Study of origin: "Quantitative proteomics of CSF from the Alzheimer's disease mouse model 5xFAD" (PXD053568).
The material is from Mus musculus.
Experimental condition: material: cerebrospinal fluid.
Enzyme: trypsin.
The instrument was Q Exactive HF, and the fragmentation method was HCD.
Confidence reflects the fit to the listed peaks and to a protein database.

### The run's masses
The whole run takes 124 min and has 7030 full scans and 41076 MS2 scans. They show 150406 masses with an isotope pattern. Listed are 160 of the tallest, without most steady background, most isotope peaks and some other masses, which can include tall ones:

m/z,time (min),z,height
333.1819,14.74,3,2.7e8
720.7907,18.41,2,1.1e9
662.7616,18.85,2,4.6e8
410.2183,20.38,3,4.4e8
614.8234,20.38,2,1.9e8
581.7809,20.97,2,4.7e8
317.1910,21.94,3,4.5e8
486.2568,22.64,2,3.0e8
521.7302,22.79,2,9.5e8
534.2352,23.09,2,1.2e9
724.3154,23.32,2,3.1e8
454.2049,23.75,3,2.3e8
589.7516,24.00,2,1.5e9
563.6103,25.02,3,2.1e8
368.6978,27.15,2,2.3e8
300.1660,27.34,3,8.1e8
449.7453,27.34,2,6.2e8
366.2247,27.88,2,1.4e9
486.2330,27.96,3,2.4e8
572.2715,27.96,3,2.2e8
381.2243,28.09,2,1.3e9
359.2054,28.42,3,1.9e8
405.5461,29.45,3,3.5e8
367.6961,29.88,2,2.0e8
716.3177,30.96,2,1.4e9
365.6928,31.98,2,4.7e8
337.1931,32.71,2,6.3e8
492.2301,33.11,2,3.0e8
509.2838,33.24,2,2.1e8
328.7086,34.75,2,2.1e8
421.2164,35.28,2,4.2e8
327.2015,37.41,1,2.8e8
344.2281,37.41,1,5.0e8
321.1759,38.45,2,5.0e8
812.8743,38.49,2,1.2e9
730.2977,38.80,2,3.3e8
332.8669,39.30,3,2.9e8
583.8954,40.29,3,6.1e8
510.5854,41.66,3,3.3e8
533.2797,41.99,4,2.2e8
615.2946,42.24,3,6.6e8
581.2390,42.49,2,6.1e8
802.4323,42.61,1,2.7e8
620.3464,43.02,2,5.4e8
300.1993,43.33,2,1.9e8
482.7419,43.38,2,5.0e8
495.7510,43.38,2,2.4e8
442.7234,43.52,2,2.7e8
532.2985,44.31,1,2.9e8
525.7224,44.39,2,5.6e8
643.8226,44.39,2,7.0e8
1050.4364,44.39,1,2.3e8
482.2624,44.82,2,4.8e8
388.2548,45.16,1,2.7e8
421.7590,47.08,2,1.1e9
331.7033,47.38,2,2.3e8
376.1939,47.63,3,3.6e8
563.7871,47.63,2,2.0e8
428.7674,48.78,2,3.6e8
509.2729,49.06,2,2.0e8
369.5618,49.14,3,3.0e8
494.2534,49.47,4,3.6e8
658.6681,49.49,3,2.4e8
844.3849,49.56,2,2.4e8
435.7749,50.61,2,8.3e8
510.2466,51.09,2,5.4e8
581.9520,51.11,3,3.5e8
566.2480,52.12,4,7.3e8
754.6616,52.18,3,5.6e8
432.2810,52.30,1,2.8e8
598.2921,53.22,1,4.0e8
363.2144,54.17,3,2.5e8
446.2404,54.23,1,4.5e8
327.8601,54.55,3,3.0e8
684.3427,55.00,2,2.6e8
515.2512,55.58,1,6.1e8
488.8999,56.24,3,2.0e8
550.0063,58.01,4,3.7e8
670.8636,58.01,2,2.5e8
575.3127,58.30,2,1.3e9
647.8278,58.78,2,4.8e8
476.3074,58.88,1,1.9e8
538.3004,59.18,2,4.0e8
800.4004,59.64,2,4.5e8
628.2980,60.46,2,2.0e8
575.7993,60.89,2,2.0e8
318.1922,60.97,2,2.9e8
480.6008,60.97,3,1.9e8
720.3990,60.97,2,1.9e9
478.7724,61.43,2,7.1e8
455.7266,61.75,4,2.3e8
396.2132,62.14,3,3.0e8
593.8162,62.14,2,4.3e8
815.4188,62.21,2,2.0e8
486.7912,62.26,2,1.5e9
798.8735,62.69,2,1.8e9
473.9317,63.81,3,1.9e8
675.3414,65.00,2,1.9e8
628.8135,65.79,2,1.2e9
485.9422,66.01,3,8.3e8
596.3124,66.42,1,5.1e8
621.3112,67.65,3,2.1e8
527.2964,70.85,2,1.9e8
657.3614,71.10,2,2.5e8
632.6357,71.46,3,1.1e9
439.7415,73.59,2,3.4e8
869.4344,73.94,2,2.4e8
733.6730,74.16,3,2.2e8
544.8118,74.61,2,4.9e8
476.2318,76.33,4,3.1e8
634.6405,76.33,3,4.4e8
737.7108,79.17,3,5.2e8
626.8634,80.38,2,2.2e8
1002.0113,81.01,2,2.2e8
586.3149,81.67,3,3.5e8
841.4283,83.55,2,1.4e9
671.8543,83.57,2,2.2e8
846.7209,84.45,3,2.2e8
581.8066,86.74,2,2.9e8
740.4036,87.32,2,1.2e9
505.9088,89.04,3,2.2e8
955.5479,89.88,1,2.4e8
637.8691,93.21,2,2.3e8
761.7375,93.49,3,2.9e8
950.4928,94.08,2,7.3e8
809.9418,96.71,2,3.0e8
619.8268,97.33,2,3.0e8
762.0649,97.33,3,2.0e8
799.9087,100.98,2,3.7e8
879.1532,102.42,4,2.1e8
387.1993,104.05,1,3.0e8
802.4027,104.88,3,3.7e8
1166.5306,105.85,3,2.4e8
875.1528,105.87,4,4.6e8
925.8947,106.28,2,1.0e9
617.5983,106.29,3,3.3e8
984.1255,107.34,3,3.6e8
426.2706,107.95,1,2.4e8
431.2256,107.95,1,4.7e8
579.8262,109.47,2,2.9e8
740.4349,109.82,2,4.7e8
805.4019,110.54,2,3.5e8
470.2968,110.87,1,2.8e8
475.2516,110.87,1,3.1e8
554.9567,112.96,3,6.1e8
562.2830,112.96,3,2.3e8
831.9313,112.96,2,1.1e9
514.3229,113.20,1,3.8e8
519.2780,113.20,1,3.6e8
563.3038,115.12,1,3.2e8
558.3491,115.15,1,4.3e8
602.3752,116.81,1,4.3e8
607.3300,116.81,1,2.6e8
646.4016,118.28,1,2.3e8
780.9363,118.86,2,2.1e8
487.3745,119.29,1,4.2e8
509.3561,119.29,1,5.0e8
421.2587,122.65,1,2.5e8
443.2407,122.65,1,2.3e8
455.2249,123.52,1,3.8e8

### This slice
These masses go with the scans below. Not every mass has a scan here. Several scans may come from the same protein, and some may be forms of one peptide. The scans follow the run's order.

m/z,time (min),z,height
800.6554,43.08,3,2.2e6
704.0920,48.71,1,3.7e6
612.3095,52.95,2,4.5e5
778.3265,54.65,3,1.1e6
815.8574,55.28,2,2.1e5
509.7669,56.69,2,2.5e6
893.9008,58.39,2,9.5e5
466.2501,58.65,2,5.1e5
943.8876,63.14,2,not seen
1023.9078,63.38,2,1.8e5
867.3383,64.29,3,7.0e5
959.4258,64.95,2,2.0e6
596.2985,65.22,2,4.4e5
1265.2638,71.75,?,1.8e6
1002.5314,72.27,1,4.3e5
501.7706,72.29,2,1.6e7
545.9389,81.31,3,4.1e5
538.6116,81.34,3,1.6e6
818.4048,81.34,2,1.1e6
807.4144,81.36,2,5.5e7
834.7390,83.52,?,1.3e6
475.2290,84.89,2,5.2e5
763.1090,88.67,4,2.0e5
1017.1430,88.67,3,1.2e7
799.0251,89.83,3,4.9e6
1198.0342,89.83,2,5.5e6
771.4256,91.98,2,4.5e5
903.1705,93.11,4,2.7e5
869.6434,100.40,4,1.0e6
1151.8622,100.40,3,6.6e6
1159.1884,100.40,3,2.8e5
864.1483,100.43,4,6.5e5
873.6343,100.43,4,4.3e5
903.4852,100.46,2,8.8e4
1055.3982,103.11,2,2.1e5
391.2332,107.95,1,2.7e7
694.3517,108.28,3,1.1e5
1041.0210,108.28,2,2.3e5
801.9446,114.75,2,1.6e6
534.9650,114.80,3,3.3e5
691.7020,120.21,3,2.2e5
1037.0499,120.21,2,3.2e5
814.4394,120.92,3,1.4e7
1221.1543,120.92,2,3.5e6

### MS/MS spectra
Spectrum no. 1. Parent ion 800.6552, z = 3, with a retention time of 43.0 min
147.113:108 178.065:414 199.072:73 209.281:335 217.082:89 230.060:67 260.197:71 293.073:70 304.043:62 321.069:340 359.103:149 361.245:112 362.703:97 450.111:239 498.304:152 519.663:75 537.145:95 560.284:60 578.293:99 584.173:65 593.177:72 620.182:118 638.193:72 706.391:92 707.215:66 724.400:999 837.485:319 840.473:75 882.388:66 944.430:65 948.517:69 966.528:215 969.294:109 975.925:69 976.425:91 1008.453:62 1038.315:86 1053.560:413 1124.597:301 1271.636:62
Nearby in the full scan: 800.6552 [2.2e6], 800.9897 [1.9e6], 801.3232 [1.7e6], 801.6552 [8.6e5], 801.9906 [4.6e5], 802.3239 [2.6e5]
Annotated peaks: y6 at 724.400; y9 at 1053.560; b2 at 321.069; y7 at 837.485; y10 at 1124.597; b3 at 450.111; y8 at 966.528; y4 at 498.304; b5-H2O at 620.182; y3 at 361.245; b8 at 969.294; y1 at 147.113; int PEHTI at 578.293; y6²⁺ at 362.703; b4 at 537.145; y6-H2O at 706.391; y17²⁺ isotope at 976.425; int ES at 217.082; int ES-H2O at 199.072; b5 at 638.193; y2 at 260.197; a2 at 293.073; y8-H2O at 948.517; y17²⁺ at 975.925; b6-H2O at 707.215; y11 at 1271.636
Candidate sequences:
  C[Carbamidomethyl]C[Carbamidomethyl]ESTSEDC[Carbamidomethyl]M[Oxidation]ASELPEHTIK, very high, 99%

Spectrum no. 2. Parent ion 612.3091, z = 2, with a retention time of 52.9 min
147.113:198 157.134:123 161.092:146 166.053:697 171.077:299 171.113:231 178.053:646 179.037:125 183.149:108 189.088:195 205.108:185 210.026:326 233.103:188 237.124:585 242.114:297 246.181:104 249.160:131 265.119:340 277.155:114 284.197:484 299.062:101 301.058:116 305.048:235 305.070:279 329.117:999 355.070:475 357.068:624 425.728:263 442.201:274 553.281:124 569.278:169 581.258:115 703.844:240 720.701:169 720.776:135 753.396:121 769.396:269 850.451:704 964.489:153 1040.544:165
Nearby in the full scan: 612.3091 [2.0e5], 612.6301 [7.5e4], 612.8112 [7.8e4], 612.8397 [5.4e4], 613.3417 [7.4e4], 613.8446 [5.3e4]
Annotated peaks: y7 at 850.451; b2-H2O at 171.077; b3-H2O at 242.114; y7²⁺ at 425.728; y1 at 147.113; b2 at 189.088; y8 at 964.489; a2 at 161.092; y4 at 553.281; y6 at 753.396; y2 at 246.181
Candidate sequences:
  TSANPTVC[Carbamidomethyl]FVK, very high, 99%

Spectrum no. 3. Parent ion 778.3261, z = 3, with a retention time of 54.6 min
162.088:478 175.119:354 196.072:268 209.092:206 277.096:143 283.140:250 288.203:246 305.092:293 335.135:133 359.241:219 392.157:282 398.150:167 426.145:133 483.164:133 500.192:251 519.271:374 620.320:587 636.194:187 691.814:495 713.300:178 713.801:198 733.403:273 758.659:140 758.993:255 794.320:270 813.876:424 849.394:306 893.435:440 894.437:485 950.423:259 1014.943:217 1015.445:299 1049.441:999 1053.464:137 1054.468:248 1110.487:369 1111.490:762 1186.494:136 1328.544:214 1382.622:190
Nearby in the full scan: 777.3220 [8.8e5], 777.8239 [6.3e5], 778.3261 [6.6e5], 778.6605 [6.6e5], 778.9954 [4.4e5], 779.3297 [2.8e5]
Annotated peaks: y9 at 1049.441; y12²⁺ at 691.814; y14²⁺ at 813.876; y15²⁺ at 849.394; y18²⁺ isotope at 1015.445; b2 at 305.092; y6 at 794.320; y17²⁺ at 950.423; y18²⁺ at 1014.943; y12 at 1382.622; b5 at 636.194; a2 at 277.096; y10 at 1186.494
Candidate sequences:
  [Carbamidomethyl]-SC[Carbamidomethyl]ESDAPFPVHPGTPEC[Carbamidomethyl]C[Carbamidomethyl]TK, very low, 35%

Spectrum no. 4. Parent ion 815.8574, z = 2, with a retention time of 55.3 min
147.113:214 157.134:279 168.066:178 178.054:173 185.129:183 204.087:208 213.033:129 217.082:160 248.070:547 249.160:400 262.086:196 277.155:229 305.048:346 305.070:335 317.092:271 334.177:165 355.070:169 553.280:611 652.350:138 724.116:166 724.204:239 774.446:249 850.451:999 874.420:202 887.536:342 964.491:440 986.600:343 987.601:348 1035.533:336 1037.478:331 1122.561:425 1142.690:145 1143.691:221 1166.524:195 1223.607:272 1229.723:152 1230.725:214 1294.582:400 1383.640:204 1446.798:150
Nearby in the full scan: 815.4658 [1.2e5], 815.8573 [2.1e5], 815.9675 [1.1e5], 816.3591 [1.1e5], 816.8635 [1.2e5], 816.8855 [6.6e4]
Against scan 2, the neutral mass is about 407.10 Da heavier. Recurring here: that scan's y1, y4, y7 and y8.
Annotated peaks: y7 at 850.451; y4 at 553.280; b2 at 248.070; y8 at 964.491; y10 at 1122.561; y9 at 1035.533; y11 at 1223.607; y1 at 147.113; y12 at 1383.640; y5 at 652.350
Candidate sequences:
  SC[Carbamidomethyl]C[Carbamidomethyl]TSANPTVC[Carbamidomethyl]FVK, very high, 99%

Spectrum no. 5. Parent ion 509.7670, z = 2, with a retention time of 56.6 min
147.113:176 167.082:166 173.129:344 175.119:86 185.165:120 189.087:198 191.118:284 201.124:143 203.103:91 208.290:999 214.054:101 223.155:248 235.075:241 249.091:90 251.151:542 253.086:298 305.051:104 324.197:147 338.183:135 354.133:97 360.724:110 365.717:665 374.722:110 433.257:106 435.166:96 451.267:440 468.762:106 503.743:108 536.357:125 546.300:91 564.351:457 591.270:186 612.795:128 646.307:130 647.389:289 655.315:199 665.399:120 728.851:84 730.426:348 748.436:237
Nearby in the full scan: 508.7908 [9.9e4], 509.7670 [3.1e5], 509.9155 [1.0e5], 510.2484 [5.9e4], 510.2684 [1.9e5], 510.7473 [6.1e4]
Annotated peaks: b2 at 251.151; b5 at 564.351; b4 at 451.267; y2 at 253.086; b6-H2O at 647.389; a2 at 223.155; y2-H2O at 235.075; b7-H2O at 748.436; y2-CH4SO at 189.087; b6-H2O²⁺ at 324.197; b3 at 338.183; a5 at 536.357; b6 at 665.399; b7-H2O²⁺ at 374.722; b4-H2O at 433.257; y3 at 354.133
Candidate sequences:
  HLSLLTTM[Oxidation]S, very high, 99%

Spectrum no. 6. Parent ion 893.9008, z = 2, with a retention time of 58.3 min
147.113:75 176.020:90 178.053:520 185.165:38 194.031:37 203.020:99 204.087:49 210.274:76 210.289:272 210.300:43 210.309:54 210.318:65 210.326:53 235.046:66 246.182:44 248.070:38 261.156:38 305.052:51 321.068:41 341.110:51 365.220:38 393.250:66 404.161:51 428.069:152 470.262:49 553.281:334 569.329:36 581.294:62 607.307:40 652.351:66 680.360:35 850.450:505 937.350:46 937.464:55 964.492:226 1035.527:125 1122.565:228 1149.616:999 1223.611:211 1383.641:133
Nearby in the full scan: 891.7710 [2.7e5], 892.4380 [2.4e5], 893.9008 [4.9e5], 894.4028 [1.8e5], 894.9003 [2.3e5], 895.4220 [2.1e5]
Compared with scan 4, the neutral mass is about 156.09 Da heavier. Shared peaks include scan 4's y4, y5, y7, y8, y9, y10, y11 and y12. Moved by the same mass: that scan's b2 to 404.161 (b4 here).
Annotated peaks: y7 at 850.450; y4 at 553.281; y10 at 1122.565; y8 at 964.492; y11 at 1223.611; y12 at 1383.641; y9 at 1035.527; y1 at 147.113; y3 at 393.250; y5 at 652.351; b4 at 404.161; b9 at 937.350; y2 at 246.182; int C[Carbamidomethyl]C[Carbamidomethyl] at 321.068; int SC[Carbamidomethyl] at 248.070
Candidate sequences:
  VGSC[Carbamidomethyl]C[Carbamidomethyl]TSANPTVC[Carbamidomethyl]FVK, very high, 99%

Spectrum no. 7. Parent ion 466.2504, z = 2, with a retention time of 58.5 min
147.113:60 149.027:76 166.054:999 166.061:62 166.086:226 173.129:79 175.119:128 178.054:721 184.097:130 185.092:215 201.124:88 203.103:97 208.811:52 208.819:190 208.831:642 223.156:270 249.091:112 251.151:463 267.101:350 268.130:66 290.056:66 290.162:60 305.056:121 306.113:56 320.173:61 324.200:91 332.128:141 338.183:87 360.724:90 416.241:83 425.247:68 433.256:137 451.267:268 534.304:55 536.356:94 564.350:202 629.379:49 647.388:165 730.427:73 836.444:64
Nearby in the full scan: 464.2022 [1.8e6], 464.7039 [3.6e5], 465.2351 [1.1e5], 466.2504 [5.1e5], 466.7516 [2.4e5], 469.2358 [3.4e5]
Relative to scan 5, the neutral mass is about 87.03 Da lighter. Recurring here: that scan's b2, b3, b4 and b5. Shifted by that mass: that scan's y2 to 166.054 (y1 here), y3 to 267.101 (y2 here).
Annotated peaks: y1 at 166.054; b2 at 251.151; y2 at 267.101; a2 at 223.156; b4 at 451.267; b5 at 564.350; b6-H2O at 647.388; b4-H2O at 433.256; y2-H2O at 249.091; y2-CH4SO at 203.103; a5 at 536.356; b6-H2O²⁺ at 324.200; int LS at 201.124; b3 at 338.183; int LS-CO at 173.129; b3-H2O at 320.173
Candidate sequences:
  HLSLLTTM[Oxidation], very high, 99%

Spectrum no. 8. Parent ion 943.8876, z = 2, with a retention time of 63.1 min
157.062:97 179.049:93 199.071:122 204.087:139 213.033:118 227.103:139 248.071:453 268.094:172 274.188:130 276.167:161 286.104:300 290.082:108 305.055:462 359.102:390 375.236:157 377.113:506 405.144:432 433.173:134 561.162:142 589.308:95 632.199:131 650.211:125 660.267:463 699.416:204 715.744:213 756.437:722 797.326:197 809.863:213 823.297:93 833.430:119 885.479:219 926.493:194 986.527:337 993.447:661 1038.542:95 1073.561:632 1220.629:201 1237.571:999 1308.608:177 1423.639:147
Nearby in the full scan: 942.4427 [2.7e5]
Annotated peaks: y11 at 1237.571; y9 at 993.447; b3 at 377.113; y6 at 660.267; b2 at 248.071; y3 at 405.144; b3-H2O at 359.102; y7 at 797.326; y12 at 1308.608; y13 at 1423.639; b5-H2O at 561.162; int PE at 227.103; b6-H2O at 632.199; b6 at 650.211; y2-H2O at 290.082; int PVHPGT at 589.308; y1 at 179.049
Candidate sequences:
  SC[Carbamidomethyl]ESDAPFPVHPGTPEC[Carbamidomethyl], very high, 99%

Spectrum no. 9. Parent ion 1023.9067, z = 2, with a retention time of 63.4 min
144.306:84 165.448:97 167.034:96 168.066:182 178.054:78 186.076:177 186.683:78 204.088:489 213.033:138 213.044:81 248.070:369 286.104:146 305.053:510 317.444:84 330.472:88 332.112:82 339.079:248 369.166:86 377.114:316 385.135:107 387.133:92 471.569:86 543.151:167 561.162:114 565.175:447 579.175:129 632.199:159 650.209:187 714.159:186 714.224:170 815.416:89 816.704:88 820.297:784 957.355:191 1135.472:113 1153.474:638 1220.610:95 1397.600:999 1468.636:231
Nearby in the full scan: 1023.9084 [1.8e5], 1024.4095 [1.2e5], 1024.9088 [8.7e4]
Relative to scan 8, this peptide measures about 160.04 Da heavier. The peaks in common include scan 8's b2, b3 and b6. Shifted by that mass: that scan's y1 to 339.079 (y2 here), y3 to 565.175 (y4 here), y6 to 820.297 (y7 here), y7 to 957.355 (y8 here), y9 to 1153.474 (y10 here).
Annotated peaks: y12 at 1397.600; y7 at 820.297; y10 at 1153.474; y4 at 565.175; b2 at 248.070; b3 at 377.114; y2 at 339.079; y13 at 1468.636; y8 at 957.355; b6 at 650.209; b6-H2O at 632.199; b5 at 579.175; b5-H2O at 561.162; y10-H2O at 1135.472; int PEC[Carbamidomethyl] at 387.133
Candidate sequences:
  SC[Carbamidomethyl]ESDAPFPVHPGTPEC[Carbamidomethyl]C[Carbamidomethyl], very high, 99%

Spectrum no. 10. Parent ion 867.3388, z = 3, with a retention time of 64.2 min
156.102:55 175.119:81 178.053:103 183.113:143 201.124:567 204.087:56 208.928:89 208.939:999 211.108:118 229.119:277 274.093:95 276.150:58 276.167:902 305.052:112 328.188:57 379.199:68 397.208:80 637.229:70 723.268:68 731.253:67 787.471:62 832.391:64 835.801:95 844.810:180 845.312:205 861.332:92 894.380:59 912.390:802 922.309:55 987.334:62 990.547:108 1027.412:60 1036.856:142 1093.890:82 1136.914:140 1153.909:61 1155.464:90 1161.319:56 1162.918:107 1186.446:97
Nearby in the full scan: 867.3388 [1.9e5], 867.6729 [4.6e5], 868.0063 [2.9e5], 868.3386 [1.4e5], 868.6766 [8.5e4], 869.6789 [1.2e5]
Annotated peaks: y2 at 276.167; y7 at 912.390; a2 at 201.124; b2 at 229.119; y17²⁺ at 1036.856; y19²⁺ at 1136.914; b2-H2O at 211.108; y20²⁺ at 1186.446; precursor-H2O³⁺ at 861.332; y10 at 1155.464; y1 at 175.119; b4-H2O at 397.208; int PTC[Carbamidomethyl]YD at 637.229; y8 at 1027.412; y7-H2O at 894.380; b3 at 328.188
Candidate sequences:
  EVVSLTEEC[Carbamidomethyl]C[Carbamidomethyl]AEGADPTC[Carbamidomethyl]YDTR with a potassium ion in place of a proton (+37.956 Da); the site is not settled, low, 40%

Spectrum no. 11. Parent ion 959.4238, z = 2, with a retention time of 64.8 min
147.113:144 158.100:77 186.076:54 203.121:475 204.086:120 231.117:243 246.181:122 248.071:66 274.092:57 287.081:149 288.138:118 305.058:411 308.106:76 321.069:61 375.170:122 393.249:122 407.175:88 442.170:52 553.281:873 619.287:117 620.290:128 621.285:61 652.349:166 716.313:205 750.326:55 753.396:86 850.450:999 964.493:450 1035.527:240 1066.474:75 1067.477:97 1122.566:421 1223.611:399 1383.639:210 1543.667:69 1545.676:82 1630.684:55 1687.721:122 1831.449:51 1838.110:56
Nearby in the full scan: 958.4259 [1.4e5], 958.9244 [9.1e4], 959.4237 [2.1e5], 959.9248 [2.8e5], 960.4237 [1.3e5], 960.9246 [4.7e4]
Compared with scan 6, this peptide measures about 131.05 Da heavier. The peaks in common include that scan's y4, y5, y7, y8, y9, y10, y11 and y12.
Annotated peaks: y7 at 850.450; y4 at 553.281; a2 at 203.121; y8 at 964.493; y10 at 1122.566; y11 at 1223.611; b2 at 231.117; y9 at 1035.527; y12 at 1383.639; y5 at 652.349; y1 at 147.113; b4 at 375.170; y15 at 1687.721; y3 at 393.249; y2 at 246.181; b3 at 288.138; int VC[Carbamidomethyl]F at 407.175; y6 at 753.396; int C[Carbamidomethyl]F at 308.106; y13 at 1543.667; int SC[Carbamidomethyl] at 248.071; int C[Carbamidomethyl]C[Carbamidomethyl] at 321.069
Candidate sequences:
  MVGSC[Carbamidomethyl]C[Carbamidomethyl]TSANPTVC[Carbamidomethyl]FVK, very high, 99%

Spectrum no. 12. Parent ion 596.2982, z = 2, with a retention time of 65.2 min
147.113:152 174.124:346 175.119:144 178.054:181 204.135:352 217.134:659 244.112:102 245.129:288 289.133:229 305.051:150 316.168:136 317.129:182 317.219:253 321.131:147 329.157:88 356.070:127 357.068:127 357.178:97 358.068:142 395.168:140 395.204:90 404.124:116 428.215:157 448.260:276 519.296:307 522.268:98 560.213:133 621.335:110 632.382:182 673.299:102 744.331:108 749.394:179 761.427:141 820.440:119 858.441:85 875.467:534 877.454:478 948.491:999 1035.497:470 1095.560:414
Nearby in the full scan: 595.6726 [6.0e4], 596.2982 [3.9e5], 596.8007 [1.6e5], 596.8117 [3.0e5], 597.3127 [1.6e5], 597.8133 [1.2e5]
Annotated peaks: y8 at 875.467; y9 at 1035.497; y2 at 204.135; y5 at 519.296; y4 at 448.260; y3 at 317.219; a2 at 289.133; b2 at 317.129; y6 at 632.382; int NELA at 428.215; y1 at 147.113; y7 at 761.427; int LAM at 316.168; b4 at 560.213; int C[Carbamidomethyl]NE at 404.124; b6 at 744.331; b5 at 673.299; int NEL at 357.178; y8-NH3 at 858.441
Candidate sequences:
  [Carbamidomethyl]-VC[Carbamidomethyl]NELAMLGK, high, 85%

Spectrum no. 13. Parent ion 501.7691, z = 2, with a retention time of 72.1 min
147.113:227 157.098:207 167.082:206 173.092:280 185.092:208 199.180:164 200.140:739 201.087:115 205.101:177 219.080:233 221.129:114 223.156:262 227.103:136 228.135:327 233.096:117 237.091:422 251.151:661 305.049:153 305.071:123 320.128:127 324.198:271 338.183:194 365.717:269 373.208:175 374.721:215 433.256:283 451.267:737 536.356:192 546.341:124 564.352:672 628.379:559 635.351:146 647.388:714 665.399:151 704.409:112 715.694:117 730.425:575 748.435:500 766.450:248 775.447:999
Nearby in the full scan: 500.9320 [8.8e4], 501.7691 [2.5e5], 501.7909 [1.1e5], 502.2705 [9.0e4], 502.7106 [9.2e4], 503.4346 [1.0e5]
Relative to scan 5, this peptide measures about 16.00 Da lighter. The peaks in common include scan 5's b2, b3, b4, b5 and b6. Shifted by that mass: that scan's y2 to 237.091.
Annotated peaks: b4 at 451.267; b6-H2O at 647.388; b5 at 564.352; b2 at 251.151; b7-H2O at 748.435; y2 at 237.091; b4-H2O at 433.256; b6-H2O²⁺ at 324.198; a2 at 223.156; b7 at 766.450; y2-H2O at 219.080; b7-H2O²⁺ at 374.721; b3 at 338.183; a5 at 536.356; int TM-CO at 205.101; b6 at 665.399; y3-H2O at 320.128; b5-H2O at 546.341; int TM at 233.096
Candidate sequences:
  HLSLLTTMS, very high, 99%

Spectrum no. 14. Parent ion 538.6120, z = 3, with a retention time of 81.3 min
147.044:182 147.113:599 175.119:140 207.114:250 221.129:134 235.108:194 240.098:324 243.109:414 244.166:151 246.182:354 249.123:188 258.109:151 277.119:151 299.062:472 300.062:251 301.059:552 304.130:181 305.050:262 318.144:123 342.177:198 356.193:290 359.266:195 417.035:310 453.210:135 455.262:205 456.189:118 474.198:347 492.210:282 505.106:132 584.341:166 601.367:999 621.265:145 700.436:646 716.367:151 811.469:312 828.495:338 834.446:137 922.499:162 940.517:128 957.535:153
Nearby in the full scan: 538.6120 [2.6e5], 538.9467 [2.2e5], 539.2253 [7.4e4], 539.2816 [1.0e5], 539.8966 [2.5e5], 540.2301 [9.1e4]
Annotated peaks: y5 at 601.367; y6 at 700.436; y1 at 147.113; int NQ at 243.109; y2 at 246.182; y7 at 828.495; int EQ-H2O at 240.098; y7-NH3 at 811.469; int NQL at 356.193; b5-H2O at 492.210; a2 at 207.114; int VNQL at 455.262; int QVN at 342.177; y3 at 359.266; b2 at 235.108; int TF at 249.123; b3-H2O at 304.130; y5-NH3 at 584.341; y8 at 957.535; int EQ at 258.109; y4²⁺ at 244.166; int FE at 277.119; int TF-CO at 221.129; y8-NH3 at 940.517
Candidate sequences:
  FSSSTFEQVNQLVK, very high, 99%

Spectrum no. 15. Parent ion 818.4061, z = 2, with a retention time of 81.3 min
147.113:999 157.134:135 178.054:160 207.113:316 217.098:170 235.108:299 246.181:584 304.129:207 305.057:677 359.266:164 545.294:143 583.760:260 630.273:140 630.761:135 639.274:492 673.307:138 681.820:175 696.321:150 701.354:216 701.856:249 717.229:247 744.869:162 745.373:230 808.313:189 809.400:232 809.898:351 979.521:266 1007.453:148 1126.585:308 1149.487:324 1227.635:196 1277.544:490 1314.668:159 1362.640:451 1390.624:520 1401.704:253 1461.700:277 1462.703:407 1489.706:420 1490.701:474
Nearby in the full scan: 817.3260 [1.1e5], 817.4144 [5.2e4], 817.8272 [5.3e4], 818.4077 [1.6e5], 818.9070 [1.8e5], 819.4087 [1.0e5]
Against scan 14, the neutral mass is about 21.98 Da heavier. Shared peaks include scan 14's b2, y1, y2 and y3. Moved by the same mass: that scan's y8 to 979.521.
Annotated peaks: y1 at 147.113; y2 at 246.181; b12 at 1390.624; b6-H2O at 639.274; b11 at 1277.544; b13 isotope at 1490.701; a12 at 1362.640; b13 at 1489.706; a13 isotope at 1462.703; precursor-NH3²⁺ at 809.898; b10 at 1149.487; a2 at 207.113; y9 at 1126.585; b2 at 235.108; a13 at 1461.700; y8 at 979.521; y12 at 1401.704; y12²⁺ isotope at 701.856; precursor-H2O²⁺ at 809.400; y13²⁺ isotope at 745.373; y12²⁺ at 701.354; b3-H2O at 304.129; y10 at 1227.635; b7 at 808.313; b2-H2O at 217.098; y3 at 359.266; y13²⁺ at 744.869; y11 at 1314.668
Candidate sequences:
  FSSSTFEQVNQLVK + a sodium ion in place of a proton (+21.982 Da) (site open), high, 90%

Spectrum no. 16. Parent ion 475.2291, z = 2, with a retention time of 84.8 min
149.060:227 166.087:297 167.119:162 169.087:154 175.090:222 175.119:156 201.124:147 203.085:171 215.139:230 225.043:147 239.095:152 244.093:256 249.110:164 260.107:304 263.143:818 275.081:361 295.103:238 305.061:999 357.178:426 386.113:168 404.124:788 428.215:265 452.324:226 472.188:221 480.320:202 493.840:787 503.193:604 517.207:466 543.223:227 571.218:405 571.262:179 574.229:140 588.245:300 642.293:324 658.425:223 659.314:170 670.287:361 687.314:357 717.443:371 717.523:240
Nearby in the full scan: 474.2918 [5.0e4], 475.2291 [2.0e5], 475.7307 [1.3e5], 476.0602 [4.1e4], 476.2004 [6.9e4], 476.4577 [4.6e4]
Annotated peaks: y2 at 263.143; b4 at 503.193; b6-NH3 at 670.287; b6 at 687.314; b2 at 260.107; a6 at 659.314
Candidate sequences:
  VC[Carbamidomethyl]NELAML, very low, 30%

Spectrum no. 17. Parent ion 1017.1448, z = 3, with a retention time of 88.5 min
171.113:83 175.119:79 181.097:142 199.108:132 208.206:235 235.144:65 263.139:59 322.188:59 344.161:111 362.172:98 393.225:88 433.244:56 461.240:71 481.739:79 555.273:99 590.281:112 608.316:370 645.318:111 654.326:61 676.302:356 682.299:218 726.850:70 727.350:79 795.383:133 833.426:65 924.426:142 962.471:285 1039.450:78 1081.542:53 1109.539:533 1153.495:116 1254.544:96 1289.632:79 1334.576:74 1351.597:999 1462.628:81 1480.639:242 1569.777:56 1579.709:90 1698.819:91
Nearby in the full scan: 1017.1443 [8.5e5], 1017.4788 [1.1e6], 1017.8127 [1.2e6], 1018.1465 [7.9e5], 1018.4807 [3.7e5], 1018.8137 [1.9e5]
Annotated peaks: y11 at 1351.597; b10 at 1109.539; b6 at 608.316; y11²⁺ at 676.302; b9 at 962.471; y12 at 1480.639; y5 at 682.299; int PT-H2O at 181.097; y7 at 924.426; y6 at 795.383; int PT at 199.108; y9 at 1153.495; int PTYVE at 590.281; int PTY-H2O at 344.161; b12-H2O²⁺ at 645.318; b10²⁺ at 555.273; int PTY at 362.172; y10 at 1254.544; b15 at 1698.819; y13 at 1579.709; y3 at 393.225; int PT-CO at 171.113; y12-H2O at 1462.628; b13-H2O²⁺ isotope at 727.350; b12-H2O at 1289.632; y1 at 175.119; b9²⁺ at 481.739; y8 at 1039.450; y11-NH3 at 1334.576; int PTYV at 461.240; b13-H2O²⁺ at 726.850; b8 at 833.426; int YV-CO at 235.144; b12²⁺ at 654.326; y2 at 322.188; int YV at 263.139; b14 at 1569.777; a10 at 1081.542
Candidate sequences:
  AALSHQPQEFPTYVEPTNDEIC[Carbamidomethyl]EAFR, very high, 99%

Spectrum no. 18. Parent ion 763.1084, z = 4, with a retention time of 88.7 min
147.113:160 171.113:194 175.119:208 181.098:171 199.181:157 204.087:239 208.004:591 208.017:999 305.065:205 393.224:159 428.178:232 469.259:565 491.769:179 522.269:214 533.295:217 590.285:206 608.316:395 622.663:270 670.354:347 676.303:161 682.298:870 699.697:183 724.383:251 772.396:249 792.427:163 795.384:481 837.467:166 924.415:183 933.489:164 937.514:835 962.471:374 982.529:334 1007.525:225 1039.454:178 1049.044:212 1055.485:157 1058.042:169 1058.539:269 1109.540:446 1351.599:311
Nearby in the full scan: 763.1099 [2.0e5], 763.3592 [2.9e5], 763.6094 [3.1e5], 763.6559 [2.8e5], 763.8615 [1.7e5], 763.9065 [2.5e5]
The same neutral mass as scan 17, in a different charge state and at about the same time. Shared peaks include that scan's b10, y1, y3, y5, y6, y8, y11 and y11²⁺.
Annotated peaks: y5 at 682.298; y6 at 795.384; b10 at 1109.540; b6 at 608.316; b9 at 962.471; y11 at 1351.599; int PTND at 428.178; y4 at 522.269; y1 at 175.119; int PTYVE at 590.285; y8 at 1039.454; y11²⁺ at 676.303; y3 at 393.224
Candidate sequences:
  AALSHQPQEFPTYVEPTNDEIC[Carbamidomethyl]EAFR, high, 90%

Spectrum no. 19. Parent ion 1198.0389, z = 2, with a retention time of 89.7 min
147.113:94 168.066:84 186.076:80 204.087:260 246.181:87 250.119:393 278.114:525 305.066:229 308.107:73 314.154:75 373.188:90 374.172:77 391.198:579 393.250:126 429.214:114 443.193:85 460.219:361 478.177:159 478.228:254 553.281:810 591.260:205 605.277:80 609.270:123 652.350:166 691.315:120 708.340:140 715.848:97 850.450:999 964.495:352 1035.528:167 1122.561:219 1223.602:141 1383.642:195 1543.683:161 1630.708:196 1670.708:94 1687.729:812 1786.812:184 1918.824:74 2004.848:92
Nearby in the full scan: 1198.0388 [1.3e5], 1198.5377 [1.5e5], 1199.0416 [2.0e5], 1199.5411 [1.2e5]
Relative to scan 11, the neutral mass is about 477.23 Da heavier. Shared peaks include scan 11's y7, y8, y9, y10, y11, y12, y13 and y15. Shifted by that mass: that scan's b2 to 708.340 (b6 here).
Annotated peaks: y7 at 850.450; y15 at 1687.729; y4 at 553.281; b3 at 391.198; b2 at 278.114; a2 at 250.119; b4-H2O at 460.219; y8 at 964.495; b4 at 478.228; y10 at 1122.561; b5-H2O at 591.260; y14 at 1630.708; y12 at 1383.642; y16 at 1786.812; y9 at 1035.528; y5 at 652.350; y13 at 1543.683; y11 at 1223.602; b6 at 708.340; y3 at 393.250; b5 at 609.270; b6-NH3 at 691.315; y1 at 147.113; y15-NH3 at 1670.708; y18 at 2004.848; b3-H2O at 373.188; y2 at 246.181; int PTVC[Carbamidomethyl]F at 605.277; b3-NH3 at 374.172; int C[Carbamidomethyl]F at 308.107
Candidate sequences:
  NYLSMVGSC[Carbamidomethyl]C[Carbamidomethyl]TSANPTVC[Carbamidomethyl]FVK, very high, 99%

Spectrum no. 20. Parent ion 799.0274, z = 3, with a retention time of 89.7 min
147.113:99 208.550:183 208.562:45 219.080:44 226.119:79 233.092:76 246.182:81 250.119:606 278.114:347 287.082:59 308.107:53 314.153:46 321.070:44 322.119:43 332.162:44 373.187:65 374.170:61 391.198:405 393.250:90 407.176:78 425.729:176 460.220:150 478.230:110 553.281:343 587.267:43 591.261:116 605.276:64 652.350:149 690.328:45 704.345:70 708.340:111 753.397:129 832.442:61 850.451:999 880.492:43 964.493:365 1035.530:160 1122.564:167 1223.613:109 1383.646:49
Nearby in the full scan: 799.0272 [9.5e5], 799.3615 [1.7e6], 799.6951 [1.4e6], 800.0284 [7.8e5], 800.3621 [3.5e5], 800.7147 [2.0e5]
Same neutral mass as scan 19, in a different charge state and at about the same time. Shared peaks include that scan's y4, y5, y7, y8, y9, y10, y11 and y12.
Annotated peaks: y7 at 850.451; a2 at 250.119; b3 at 391.198; y8 at 964.493; b2 at 278.114; y4 at 553.281; y7²⁺ at 425.729; y10 at 1122.564; y9 at 1035.530; b4-H2O at 460.220; y5 at 652.350; y6 at 753.397; b5-H2O at 591.261; b6 at 708.340; b4 at 478.230; y11 at 1223.613; y1 at 147.113; y3 at 393.250; y2 at 246.182; int VC[Carbamidomethyl]F at 407.176; int PTVC[Carbamidomethyl]FV at 704.345; b3-H2O at 373.187; int PTVC[Carbamidomethyl]F at 605.276; b3-NH3 at 374.170; y7-H2O at 832.442; int C[Carbamidomethyl]F at 308.107; y12 at 1383.646; int LSM-H2O at 314.153; b6-H2O at 690.328; int SM at 219.080; int C[Carbamidomethyl]C[Carbamidomethyl] at 321.070; int LSM at 332.162
Candidate sequences:
  NYLSMVGSC[Carbamidomethyl]C[Carbamidomethyl]TSANPTVC[Carbamidomethyl]FVK, very high, 99%

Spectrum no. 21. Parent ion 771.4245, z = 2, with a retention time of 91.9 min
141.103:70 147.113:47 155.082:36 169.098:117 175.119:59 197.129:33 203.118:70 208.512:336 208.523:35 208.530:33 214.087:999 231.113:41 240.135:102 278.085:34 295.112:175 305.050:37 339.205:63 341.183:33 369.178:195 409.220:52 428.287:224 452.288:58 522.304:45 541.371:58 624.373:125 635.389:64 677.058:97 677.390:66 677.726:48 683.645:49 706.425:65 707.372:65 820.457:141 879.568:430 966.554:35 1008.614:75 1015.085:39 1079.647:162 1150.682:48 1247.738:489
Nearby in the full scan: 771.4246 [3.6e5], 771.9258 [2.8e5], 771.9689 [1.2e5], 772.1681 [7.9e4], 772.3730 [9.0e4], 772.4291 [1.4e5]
Annotated peaks: y12 at 1247.738; y8 at 879.568; y4 at 428.287; int PAAE at 369.178; b2 at 295.112; y10 at 1079.647; y12²⁺ at 624.373; int PAA at 240.135; y9 at 1008.614; int PLQ at 339.205; y5 at 541.371; int PLQL at 452.288; y11 at 1150.682; y1 at 147.113; b2-CH4SO at 231.113
Candidate sequences:
  FM[Oxidation]PAAEPLQLPAIK, very high, 99%

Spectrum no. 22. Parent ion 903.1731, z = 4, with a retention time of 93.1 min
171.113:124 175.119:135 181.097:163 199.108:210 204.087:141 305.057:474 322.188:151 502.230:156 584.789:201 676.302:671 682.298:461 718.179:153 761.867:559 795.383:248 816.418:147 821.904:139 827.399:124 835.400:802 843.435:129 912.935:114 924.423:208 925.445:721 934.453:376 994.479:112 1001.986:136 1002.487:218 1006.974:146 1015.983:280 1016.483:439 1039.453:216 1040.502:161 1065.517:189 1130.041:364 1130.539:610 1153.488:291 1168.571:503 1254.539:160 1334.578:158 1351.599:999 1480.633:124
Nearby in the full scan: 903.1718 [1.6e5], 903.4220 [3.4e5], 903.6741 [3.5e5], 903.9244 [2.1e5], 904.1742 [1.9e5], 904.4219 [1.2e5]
Against scan 17, this peptide measures about 560.25 Da heavier. Recurring here: that scan's y6, y7, y8, y9, y10, y11, y11²⁺ and y12. Moved by the same mass, divided by the ion's charge: that scan's b6 to 1168.571 (b10 here), b9²⁺ to 761.867 (b13²⁺ here), b10²⁺ to 835.400 (b14²⁺ here), b12²⁺ to 934.453 (b16²⁺ here).
Annotated peaks: y11 at 1351.599; b14²⁺ at 835.400; b16-H2O²⁺ at 925.445; y11²⁺ at 676.302; b19²⁺ isotope at 1130.539; b13²⁺ at 761.867; b10 at 1168.571; y5 at 682.298; b17²⁺ isotope at 1016.483; b16²⁺ at 934.453; b19²⁺ at 1130.041; y9 at 1153.488; b17²⁺ at 1015.983; y6 at 795.383; y8 at 1039.453; int PT at 199.108; y7 at 924.423; b10²⁺ at 584.789; b18²⁺ at 1065.517; int PT-H2O at 181.097; b9 at 1040.502; y10 at 1254.539; y11-NH3 at 1334.578; int PQEF at 502.230; y2 at 322.188; b7 at 816.418; b17-H2O²⁺ at 1006.974; y1 at 175.119; y12 at 1480.633; int PT-CO at 171.113
Candidate sequences:
  [Formyl]-KLC[Carbamidomethyl]MAALSHQPQEFPTYVEPTNDEIC[Carbamidomethyl]EAFR, moderate, 65%
  KLC[Carbamidomethyl]MAALS[Formyl]HQPQEFPTYVEPTNDEIC[Carbamidomethyl]EAFR, very low, 5%
These differ only in where the modification sits.

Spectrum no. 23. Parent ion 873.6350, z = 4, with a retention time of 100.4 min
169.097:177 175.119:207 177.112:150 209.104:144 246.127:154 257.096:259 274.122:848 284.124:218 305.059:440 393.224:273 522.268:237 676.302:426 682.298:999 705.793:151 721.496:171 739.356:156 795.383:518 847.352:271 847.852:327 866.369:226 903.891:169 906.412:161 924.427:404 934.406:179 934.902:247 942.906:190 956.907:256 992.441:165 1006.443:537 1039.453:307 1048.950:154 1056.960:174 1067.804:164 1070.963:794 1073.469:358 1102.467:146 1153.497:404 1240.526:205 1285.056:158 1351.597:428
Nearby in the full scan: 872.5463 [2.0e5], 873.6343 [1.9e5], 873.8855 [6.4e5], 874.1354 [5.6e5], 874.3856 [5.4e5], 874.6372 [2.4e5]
Annotated peaks: y5 at 682.298; b2 at 274.122; b18²⁺ at 1070.963; b17²⁺ at 1006.443; y6 at 795.383; y11 at 1351.597; y11²⁺ at 676.302; y9 at 1153.497; y7 at 924.427; y27³⁺ at 1073.469; y8 at 1039.453; y3 at 393.224; b16²⁺ at 956.907; y4 at 522.268; b15-H2O²⁺ at 866.369; y1 at 175.119; y20²⁺ at 1240.526; y7-H2O at 906.412; a2 at 246.127
Candidate sequences:
  LC[Carbamidomethyl]MAALSHQPQEFPTYVEPTNDEIC[Carbamidomethyl]EAFR and a potassium ion in place of a proton (+37.956 Da), position not fixed by the fragments, low, 40%

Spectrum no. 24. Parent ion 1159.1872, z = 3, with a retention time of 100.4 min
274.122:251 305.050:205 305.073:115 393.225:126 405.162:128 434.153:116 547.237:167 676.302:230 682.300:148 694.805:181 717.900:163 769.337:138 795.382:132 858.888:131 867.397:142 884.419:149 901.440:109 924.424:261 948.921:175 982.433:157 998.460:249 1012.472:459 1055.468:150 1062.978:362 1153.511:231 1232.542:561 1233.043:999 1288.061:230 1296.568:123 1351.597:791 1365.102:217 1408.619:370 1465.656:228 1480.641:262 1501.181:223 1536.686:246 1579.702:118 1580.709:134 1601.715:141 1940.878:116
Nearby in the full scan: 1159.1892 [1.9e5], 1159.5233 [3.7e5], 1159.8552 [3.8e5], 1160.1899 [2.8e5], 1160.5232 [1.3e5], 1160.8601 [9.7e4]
Compared with scan 17, this peptide measures about 426.13 Da heavier. Shared peaks include scan 17's y3, y5, y6, y7, y11, y11²⁺, y12 and y13. Moved by the same mass, divided by the ion's charge: that scan's b9²⁺ to 694.805 (b12²⁺ here), b12²⁺ to 867.397 (b15²⁺ here).
Annotated peaks: y20²⁺ isotope at 1233.043; y11 at 1351.597; y20²⁺ at 1232.542; b9 at 1012.472; y23²⁺ at 1408.619; b18²⁺ at 1062.978; y12 at 1480.641; y7 at 924.424; b2 at 274.122; b17²⁺ at 998.460; y21-NH3²⁺ at 1288.061; y11²⁺ at 676.302; y22²⁺ at 1365.102; b12²⁺ at 694.805; b16²⁺ at 948.921; b5 at 547.237; b8 at 884.419; y5 at 682.300; b15²⁺ at 867.397; y27²⁺ at 1601.715; y13 isotope at 1580.709; y6 at 795.382; b15-NH3²⁺ at 858.888; b3 at 405.162; y3 at 393.225; y21²⁺ at 1296.568; y13 at 1579.702; int C[Carbamidomethyl]MAA at 434.153; y16 at 1940.878
Candidate sequences:
  LC[Carbamidomethyl]MAALSHQPQEFPTYVEPTNDEIC[Carbamidomethyl]EAFR, carrying a sodium ion in place of a proton (+21.982 Da) at an undetermined site, high, 90%

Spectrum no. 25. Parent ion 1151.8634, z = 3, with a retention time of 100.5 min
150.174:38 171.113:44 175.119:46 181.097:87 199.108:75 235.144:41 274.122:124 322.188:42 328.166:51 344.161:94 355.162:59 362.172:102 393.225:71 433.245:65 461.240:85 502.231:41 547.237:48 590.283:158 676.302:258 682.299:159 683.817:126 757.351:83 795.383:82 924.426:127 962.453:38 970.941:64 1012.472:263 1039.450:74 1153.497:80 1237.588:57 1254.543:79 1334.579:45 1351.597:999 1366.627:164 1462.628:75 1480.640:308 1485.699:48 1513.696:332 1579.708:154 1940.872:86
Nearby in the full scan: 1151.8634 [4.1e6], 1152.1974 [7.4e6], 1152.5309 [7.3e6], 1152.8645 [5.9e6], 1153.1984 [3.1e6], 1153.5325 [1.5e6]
Compared with scan 24, this peptide measures about 21.97 Da lighter. The peaks in common include scan 24's y5, y6, y7, y11, y11²⁺, y12, y13 and y16. Moved by the same mass, divided by the ion's charge: scan 24's b12²⁺ to 683.817.
Annotated peaks: y11 at 1351.597; b13 at 1513.696; y12 at 1480.640; b9 at 1012.472; y11²⁺ at 676.302; b12 at 1366.627; y5 at 682.299; int PTYVE at 590.283; y13 at 1579.708; y7 at 924.426; b12²⁺ at 683.817; b2 at 274.122; int PTY at 362.172; int PTY-H2O at 344.161; int PT-H2O at 181.097; y16 at 1940.872; int PTYV at 461.240; b13²⁺ at 757.351; y6 at 795.383; y9 at 1153.497; y10 at 1254.543; y12-H2O at 1462.628; int PT at 199.108; y8 at 1039.450; y3 at 393.225; y16²⁺ at 970.941; int PQE at 355.162; b11 at 1237.588; b5 at 547.237; a13 at 1485.699; y1 at 175.119; y11-NH3 at 1334.579; int PT-CO at 171.113; y2 at 322.188; int PQEF at 502.231
Candidate sequences:
  LC[Carbamidomethyl]MAALSHQPQEFPTYVEPTNDEIC[Carbamidomethyl]EAFR, very high, 99%

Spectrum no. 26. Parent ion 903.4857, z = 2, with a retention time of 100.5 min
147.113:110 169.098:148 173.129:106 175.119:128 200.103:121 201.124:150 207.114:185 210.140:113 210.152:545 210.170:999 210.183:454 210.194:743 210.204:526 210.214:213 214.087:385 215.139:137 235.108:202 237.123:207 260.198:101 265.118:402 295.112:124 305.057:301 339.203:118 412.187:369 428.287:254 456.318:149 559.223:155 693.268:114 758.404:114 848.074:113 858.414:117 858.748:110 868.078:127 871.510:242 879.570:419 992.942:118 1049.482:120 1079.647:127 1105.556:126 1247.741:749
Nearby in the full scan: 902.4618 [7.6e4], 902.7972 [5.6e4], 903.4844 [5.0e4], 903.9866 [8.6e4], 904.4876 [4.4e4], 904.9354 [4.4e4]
Against scan 21, the neutral mass is about 264.12 Da heavier. The peaks in common include scan 21's y1, y4, y8, y10 and y12. Moved by the same mass: that scan's b2 to 559.223 (b4 here).
Annotated peaks: y12 at 1247.741; y8 at 879.570; b2 at 265.118; b3 at 412.187; y4 at 428.287; a2 at 237.123; b4 at 559.223; y10 at 1079.647; int PLQ at 339.203; y1 at 147.113; y2 at 260.198
Candidate sequences:
  TYFM[Oxidation]PAAEPLQLPAIK, very high, 99%

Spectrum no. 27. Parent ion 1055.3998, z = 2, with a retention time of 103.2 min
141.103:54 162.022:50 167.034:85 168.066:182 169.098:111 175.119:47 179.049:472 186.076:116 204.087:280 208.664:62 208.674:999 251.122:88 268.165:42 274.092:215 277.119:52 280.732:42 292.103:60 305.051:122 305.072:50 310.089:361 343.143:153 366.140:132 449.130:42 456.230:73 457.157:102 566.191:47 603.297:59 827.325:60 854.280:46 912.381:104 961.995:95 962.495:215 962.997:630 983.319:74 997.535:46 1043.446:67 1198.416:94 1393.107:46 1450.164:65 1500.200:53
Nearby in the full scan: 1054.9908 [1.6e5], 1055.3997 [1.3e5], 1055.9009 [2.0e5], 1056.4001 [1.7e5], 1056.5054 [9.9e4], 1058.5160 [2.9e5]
Annotated peaks: y1 at 179.049; y2 at 310.089; int PMN at 343.143; y7 at 912.381; y3 at 457.157; b9 at 1198.416; b7 at 983.319; int PMNI at 456.230; int PMNIF at 603.297; b2 at 277.119; b4 at 566.191; b6 at 854.280; int C[Carbamidomethyl]C[Carbamidomethyl]Q at 449.130
Candidate sequences:
  FEEC[Carbamidomethyl]C[Carbamidomethyl]QENTPMNIFMC[Carbamidomethyl], very high, 99%

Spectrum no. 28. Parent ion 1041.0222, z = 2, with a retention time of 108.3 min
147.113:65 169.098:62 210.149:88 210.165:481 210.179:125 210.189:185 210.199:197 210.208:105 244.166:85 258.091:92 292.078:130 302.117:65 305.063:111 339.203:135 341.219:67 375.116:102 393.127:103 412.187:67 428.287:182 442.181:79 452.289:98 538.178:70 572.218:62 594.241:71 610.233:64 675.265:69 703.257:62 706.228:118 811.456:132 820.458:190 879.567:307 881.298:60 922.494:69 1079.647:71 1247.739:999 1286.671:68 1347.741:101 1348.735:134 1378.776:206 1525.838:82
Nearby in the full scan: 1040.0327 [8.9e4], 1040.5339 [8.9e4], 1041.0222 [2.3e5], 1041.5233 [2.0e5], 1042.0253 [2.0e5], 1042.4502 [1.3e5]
Relative to scan 26, the neutral mass is about 275.07 Da heavier. Shared peaks include that scan's y1, y4, y8, y10 and y12.
Annotated peaks: y12 at 1247.739; y8 at 879.567; y13 at 1378.776; y4 at 428.287; int PLQ at 339.203; b2 at 292.078; b3 at 393.127; b3-H2O at 375.116; int PLQL at 452.289; y14 at 1525.838; int YFM at 442.181; y10 at 1079.647; b4-H2O at 538.178; a5 at 675.265; int TYF at 412.187; y1 at 147.113; int PA at 169.098; int C[Carbamidomethyl]TYF at 572.218; b5 at 703.257
Candidate sequences:
  MC[Carbamidomethyl]TYFMPAAEPLQLPAIK, very high, 99%

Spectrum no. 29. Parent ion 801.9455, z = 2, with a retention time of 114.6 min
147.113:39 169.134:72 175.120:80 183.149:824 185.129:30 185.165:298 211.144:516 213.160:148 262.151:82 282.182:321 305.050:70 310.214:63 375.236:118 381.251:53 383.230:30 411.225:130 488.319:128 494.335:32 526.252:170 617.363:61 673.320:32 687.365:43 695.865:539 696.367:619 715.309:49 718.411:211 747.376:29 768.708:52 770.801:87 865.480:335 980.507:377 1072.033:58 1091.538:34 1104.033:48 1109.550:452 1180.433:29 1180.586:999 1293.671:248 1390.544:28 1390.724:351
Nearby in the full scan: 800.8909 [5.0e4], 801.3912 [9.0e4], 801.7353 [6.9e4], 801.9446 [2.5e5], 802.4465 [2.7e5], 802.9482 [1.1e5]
Annotated peaks: y10 at 1180.586; int LP-CO at 183.149; y12²⁺ isotope at 696.367; y12²⁺ at 695.865; int LP at 211.144; y9 at 1109.550; y8 at 980.507; y12 at 1390.724; y7 at 865.480; int PLA at 282.182; a2 at 185.165; y11 at 1293.671; y6 at 718.411; int PLAED at 526.252; b2 at 213.160; int PLAE at 411.225; y4 at 488.319; y3 at 375.236; y2 at 262.151; y1 at 175.120; b3 at 310.214; y5 at 617.363; y9-H2O at 1091.538; int PLAEDF at 673.320; b5 at 494.335; int LA at 185.129
Candidate sequences:
  VLPLAEDFTEILSR, very high, 99%

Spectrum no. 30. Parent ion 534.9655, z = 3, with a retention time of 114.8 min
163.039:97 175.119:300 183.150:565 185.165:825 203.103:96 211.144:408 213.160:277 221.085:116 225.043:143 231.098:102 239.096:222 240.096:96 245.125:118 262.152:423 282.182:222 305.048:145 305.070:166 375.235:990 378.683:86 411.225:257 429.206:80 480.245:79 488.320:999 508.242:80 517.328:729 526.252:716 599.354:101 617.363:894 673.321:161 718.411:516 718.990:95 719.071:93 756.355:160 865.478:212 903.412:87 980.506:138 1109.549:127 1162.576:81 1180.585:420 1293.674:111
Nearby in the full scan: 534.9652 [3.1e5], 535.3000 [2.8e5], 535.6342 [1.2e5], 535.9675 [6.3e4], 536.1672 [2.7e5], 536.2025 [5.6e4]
The same neutral mass as scan 29, at another charge and at about the same time. The peaks in common include scan 29's y4, y5, y6, y7, y8, y9, y10 and y11.
Annotated peaks: y4 at 488.320; y3 at 375.235; y5 at 617.363; a2 at 185.165; int PLAED at 526.252; int LP-CO at 183.150; y6 at 718.411; y2 at 262.152; y10 at 1180.585; int LP at 211.144; y1 at 175.119; b2 at 213.160; int PLAE at 411.225; int PLA at 282.182; y7 at 865.478; int PLAEDF at 673.321; y8 at 980.506; y9 at 1109.549; y2-NH3 at 245.125; y11 at 1293.674; int TE at 231.098; y5-H2O at 599.354; int TE-CO at 203.103; y10-H2O at 1162.576
Candidate sequences:
  VLPLAEDFTEILSR, very high, 99%

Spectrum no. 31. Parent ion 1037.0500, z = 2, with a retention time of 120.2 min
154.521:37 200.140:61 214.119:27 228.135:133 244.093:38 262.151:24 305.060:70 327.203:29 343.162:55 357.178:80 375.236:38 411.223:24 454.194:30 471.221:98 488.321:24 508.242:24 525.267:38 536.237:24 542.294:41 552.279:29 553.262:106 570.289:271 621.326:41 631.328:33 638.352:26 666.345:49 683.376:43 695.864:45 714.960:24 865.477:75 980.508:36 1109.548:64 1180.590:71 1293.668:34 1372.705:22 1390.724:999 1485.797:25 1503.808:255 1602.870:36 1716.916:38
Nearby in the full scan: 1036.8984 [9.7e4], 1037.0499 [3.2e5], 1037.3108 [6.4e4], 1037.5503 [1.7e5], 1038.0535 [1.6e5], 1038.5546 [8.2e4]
Relative to scan 29, the neutral mass is about 470.21 Da heavier. Shared peaks include scan 29's y4, y7, y8, y9, y10, y11, y12 and y12²⁺. Shifted by that mass: scan 29's b2 to 683.376 (b6 here).
Annotated peaks: y12 at 1390.724; b5 at 570.289; y13 at 1503.808; b2 at 228.135; b5-NH3 at 553.262; b4 at 471.221; b3 at 357.178; y7 at 865.477; y10 at 1180.590; y9 at 1109.548; a2 at 200.140; int ENV at 343.162; b6-NH3 at 666.345; y12²⁺ at 695.864; b6 at 683.376; a5 at 542.294; y15 at 1716.916; int EN at 244.093; y3 at 375.236; y8 at 980.508; y14 at 1602.870; y11 at 1293.668; b4-NH3 at 454.194; int NVL at 327.203; b5-H2O at 552.279; int NV at 214.119; y13-H2O at 1485.797; y4 at 488.321; y2 at 262.151; int PLAE at 411.223; y12-H2O at 1372.705
Candidate sequences:
  NLENVLPLAEDFTEILSR, very high, 99%

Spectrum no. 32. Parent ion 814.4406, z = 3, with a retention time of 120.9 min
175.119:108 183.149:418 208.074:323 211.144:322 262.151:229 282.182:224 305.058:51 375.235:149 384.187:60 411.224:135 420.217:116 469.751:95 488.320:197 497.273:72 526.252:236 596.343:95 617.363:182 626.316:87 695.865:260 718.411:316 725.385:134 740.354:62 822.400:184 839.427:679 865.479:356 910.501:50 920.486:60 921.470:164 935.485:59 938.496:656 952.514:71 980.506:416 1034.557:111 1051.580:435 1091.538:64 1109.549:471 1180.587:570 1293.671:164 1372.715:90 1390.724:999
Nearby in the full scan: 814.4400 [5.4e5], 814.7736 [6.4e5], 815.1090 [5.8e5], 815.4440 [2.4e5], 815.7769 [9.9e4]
Compared with scan 31, this peptide measures about 368.21 Da heavier. Shared peaks include scan 31's y4, y7, y8, y9, y10, y11, y12 and y12²⁺. Shifted by that mass: that scan's b2 to 596.343 (b6 here), b3 to 725.385 (b7 here), b4 to 839.427 (b8 here), b5 to 938.496 (b9 here), b6 to 1051.580 (b10 here).
Annotated peaks: y12 at 1390.724; b8 at 839.427; b9 at 938.496; y10 at 1180.587; y9 at 1109.549; b10 at 1051.580; int LP-CO at 183.149; y8 at 980.506; y7 at 865.479; int LP at 211.144; y6 at 718.411; y12²⁺ at 695.865; int PLAED at 526.252; y2 at 262.151; int PLA at 282.182; y4 at 488.320; b8-NH3 at 822.400; y5 at 617.363; b9-NH3 at 921.470; y11 at 1293.671; y3 at 375.235; int PLAE at 411.224; b7 at 725.385; b10-NH3 at 1034.557; y1 at 175.119; b6 at 596.343; y12-H2O at 1372.715; int PTANLE at 626.316; int PTANL at 497.273; y9-H2O at 1091.538; b9-H2O at 920.486; int PTAN at 384.187; a9 at 910.501
Candidate sequences:
  VPTANLENVLPLAEDFTEILSR, very high, 99%

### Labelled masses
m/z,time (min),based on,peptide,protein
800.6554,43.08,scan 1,C[Carbamidomethyl]C[Carbamidomethyl]ESTSEDC[Carbamidomethyl]M[Oxidation]ASELPEHTIK,Gc
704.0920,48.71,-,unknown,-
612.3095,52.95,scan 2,TSANPTVC[Carbamidomethyl]FVK,Gc
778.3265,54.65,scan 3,[Carbamidomethyl]-SC[Carbamidomethyl]ESDAPFPVHPGTPEC[Carbamidomethyl]C[Carbamidomethyl]TK (only a guess),"Gc, if the peptide is right"
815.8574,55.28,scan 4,SC[Carbamidomethyl]C[Carbamidomethyl]TSANPTVC[Carbamidomethyl]FVK,Gc
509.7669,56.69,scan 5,HLSLLTTM[Oxidation]S,Gc
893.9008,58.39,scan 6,VGSC[Carbamidomethyl]C[Carbamidomethyl]TSANPTVC[Carbamidomethyl]FVK,Gc
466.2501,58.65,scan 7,HLSLLTTM[Oxidation],Gc
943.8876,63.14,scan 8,SC[Carbamidomethyl]ESDAPFPVHPGTPEC[Carbamidomethyl],Gc
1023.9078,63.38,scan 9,SC[Carbamidomethyl]ESDAPFPVHPGTPEC[Carbamidomethyl]C[Carbamidomethyl],Gc
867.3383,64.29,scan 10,EVVSLTEEC[Carbamidomethyl]C[Carbamidomethyl]AEGADPTC[Carbamidomethyl]YDTR with a potassium ion in place of a proton (+37.956 Da) (unlocalised) (only a guess),"Gc, if the peptide is right"
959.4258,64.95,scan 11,MVGSC[Carbamidomethyl]C[Carbamidomethyl]TSANPTVC[Carbamidomethyl]FVK,Gc
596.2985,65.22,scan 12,[Carbamidomethyl]-VC[Carbamidomethyl]NELAMLGK,Gc
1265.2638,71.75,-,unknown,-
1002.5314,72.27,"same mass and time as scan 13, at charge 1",HLSLLTTMS,Gc
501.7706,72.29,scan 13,HLSLLTTMS,Gc
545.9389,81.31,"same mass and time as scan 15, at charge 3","FSSSTFEQVNQLVK plus a sodium ion in place of a proton (+21.982 Da), site not determined",Gc
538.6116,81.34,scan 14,FSSSTFEQVNQLVK,Gc
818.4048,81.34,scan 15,FSSSTFEQVNQLVK with a sodium ion in place of a proton (+21.982 Da) (unlocalised),Gc
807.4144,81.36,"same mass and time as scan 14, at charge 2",FSSSTFEQVNQLVK,Gc
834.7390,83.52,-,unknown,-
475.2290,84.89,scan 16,VC[Carbamidomethyl]NELAML (only a guess),"Gc, if the peptide is right"
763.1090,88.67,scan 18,AALSHQPQEFPTYVEPTNDEIC[Carbamidomethyl]EAFR,Gc
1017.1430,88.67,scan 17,AALSHQPQEFPTYVEPTNDEIC[Carbamidomethyl]EAFR,Gc
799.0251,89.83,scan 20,NYLSMVGSC[Carbamidomethyl]C[Carbamidomethyl]TSANPTVC[Carbamidomethyl]FVK,Gc
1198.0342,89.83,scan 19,NYLSMVGSC[Carbamidomethyl]C[Carbamidomethyl]TSANPTVC[Carbamidomethyl]FVK,Gc
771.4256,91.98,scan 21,FM[Oxidation]PAAEPLQLPAIK,Gc
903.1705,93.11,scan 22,[Formyl]-KLC[Carbamidomethyl]MAALSHQPQEFPTYVEPTNDEIC[Carbamidomethyl]EAFR (uncertain),"Gc, if the peptide is right"
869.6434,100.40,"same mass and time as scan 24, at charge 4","LC[Carbamidomethyl]MAALSHQPQEFPTYVEPTNDEIC[Carbamidomethyl]EAFR, carrying a sodium ion in place of a proton (+21.982 Da) at an undetermined site",Gc
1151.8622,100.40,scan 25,LC[Carbamidomethyl]MAALSHQPQEFPTYVEPTNDEIC[Carbamidomethyl]EAFR,Gc
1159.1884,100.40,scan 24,LC[Carbamidomethyl]MAALSHQPQEFPTYVEPTNDEIC[Carbamidomethyl]EAFR with a sodium ion in place of a proton (+21.982 Da); the site is not settled,Gc
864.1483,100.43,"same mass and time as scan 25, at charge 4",LC[Carbamidomethyl]MAALSHQPQEFPTYVEPTNDEIC[Carbamidomethyl]EAFR,Gc
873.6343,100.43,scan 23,LC[Carbamidomethyl]MAALSHQPQEFPTYVEPTNDEIC[Carbamidomethyl]EAFR with a potassium ion in place of a proton (+37.956 Da); the site is not settled (only a guess),"Gc, if the peptide is right"
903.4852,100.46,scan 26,TYFM[Oxidation]PAAEPLQLPAIK,Gc
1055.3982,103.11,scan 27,FEEC[Carbamidomethyl]C[Carbamidomethyl]QENTPMNIFMC[Carbamidomethyl],Gc
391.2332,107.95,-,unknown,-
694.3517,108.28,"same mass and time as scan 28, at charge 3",MC[Carbamidomethyl]TYFMPAAEPLQLPAIK,Gc
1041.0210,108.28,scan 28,MC[Carbamidomethyl]TYFMPAAEPLQLPAIK,Gc
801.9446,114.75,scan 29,VLPLAEDFTEILSR,Gc
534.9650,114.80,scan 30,VLPLAEDFTEILSR,Gc
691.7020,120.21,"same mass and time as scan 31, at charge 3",NLENVLPLAEDFTEILSR,Gc
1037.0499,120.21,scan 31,NLENVLPLAEDFTEILSR,Gc
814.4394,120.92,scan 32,VPTANLENVLPLAEDFTEILSR,Gc
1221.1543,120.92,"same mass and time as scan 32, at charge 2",VPTANLENVLPLAEDFTEILSR,Gc

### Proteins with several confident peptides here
- Scans 1, 2, 4, 5, 6, 7, 8, 9, 11, 12, 13, 14, 15, 17, 18, 19, 20, 21, 24, 25, 26, 27, 28, 29, 30, 31 and 32: 21 peptides of Vitamin D-binding protein (Gc, P21614). These scans cover residues 28-37, 52-65, 95-112, 121-149, 181-201, 208-216, 243-284 and 296-327 of its 476 residues. Scans 3, 10, 16, 22 and 23 may belong here too.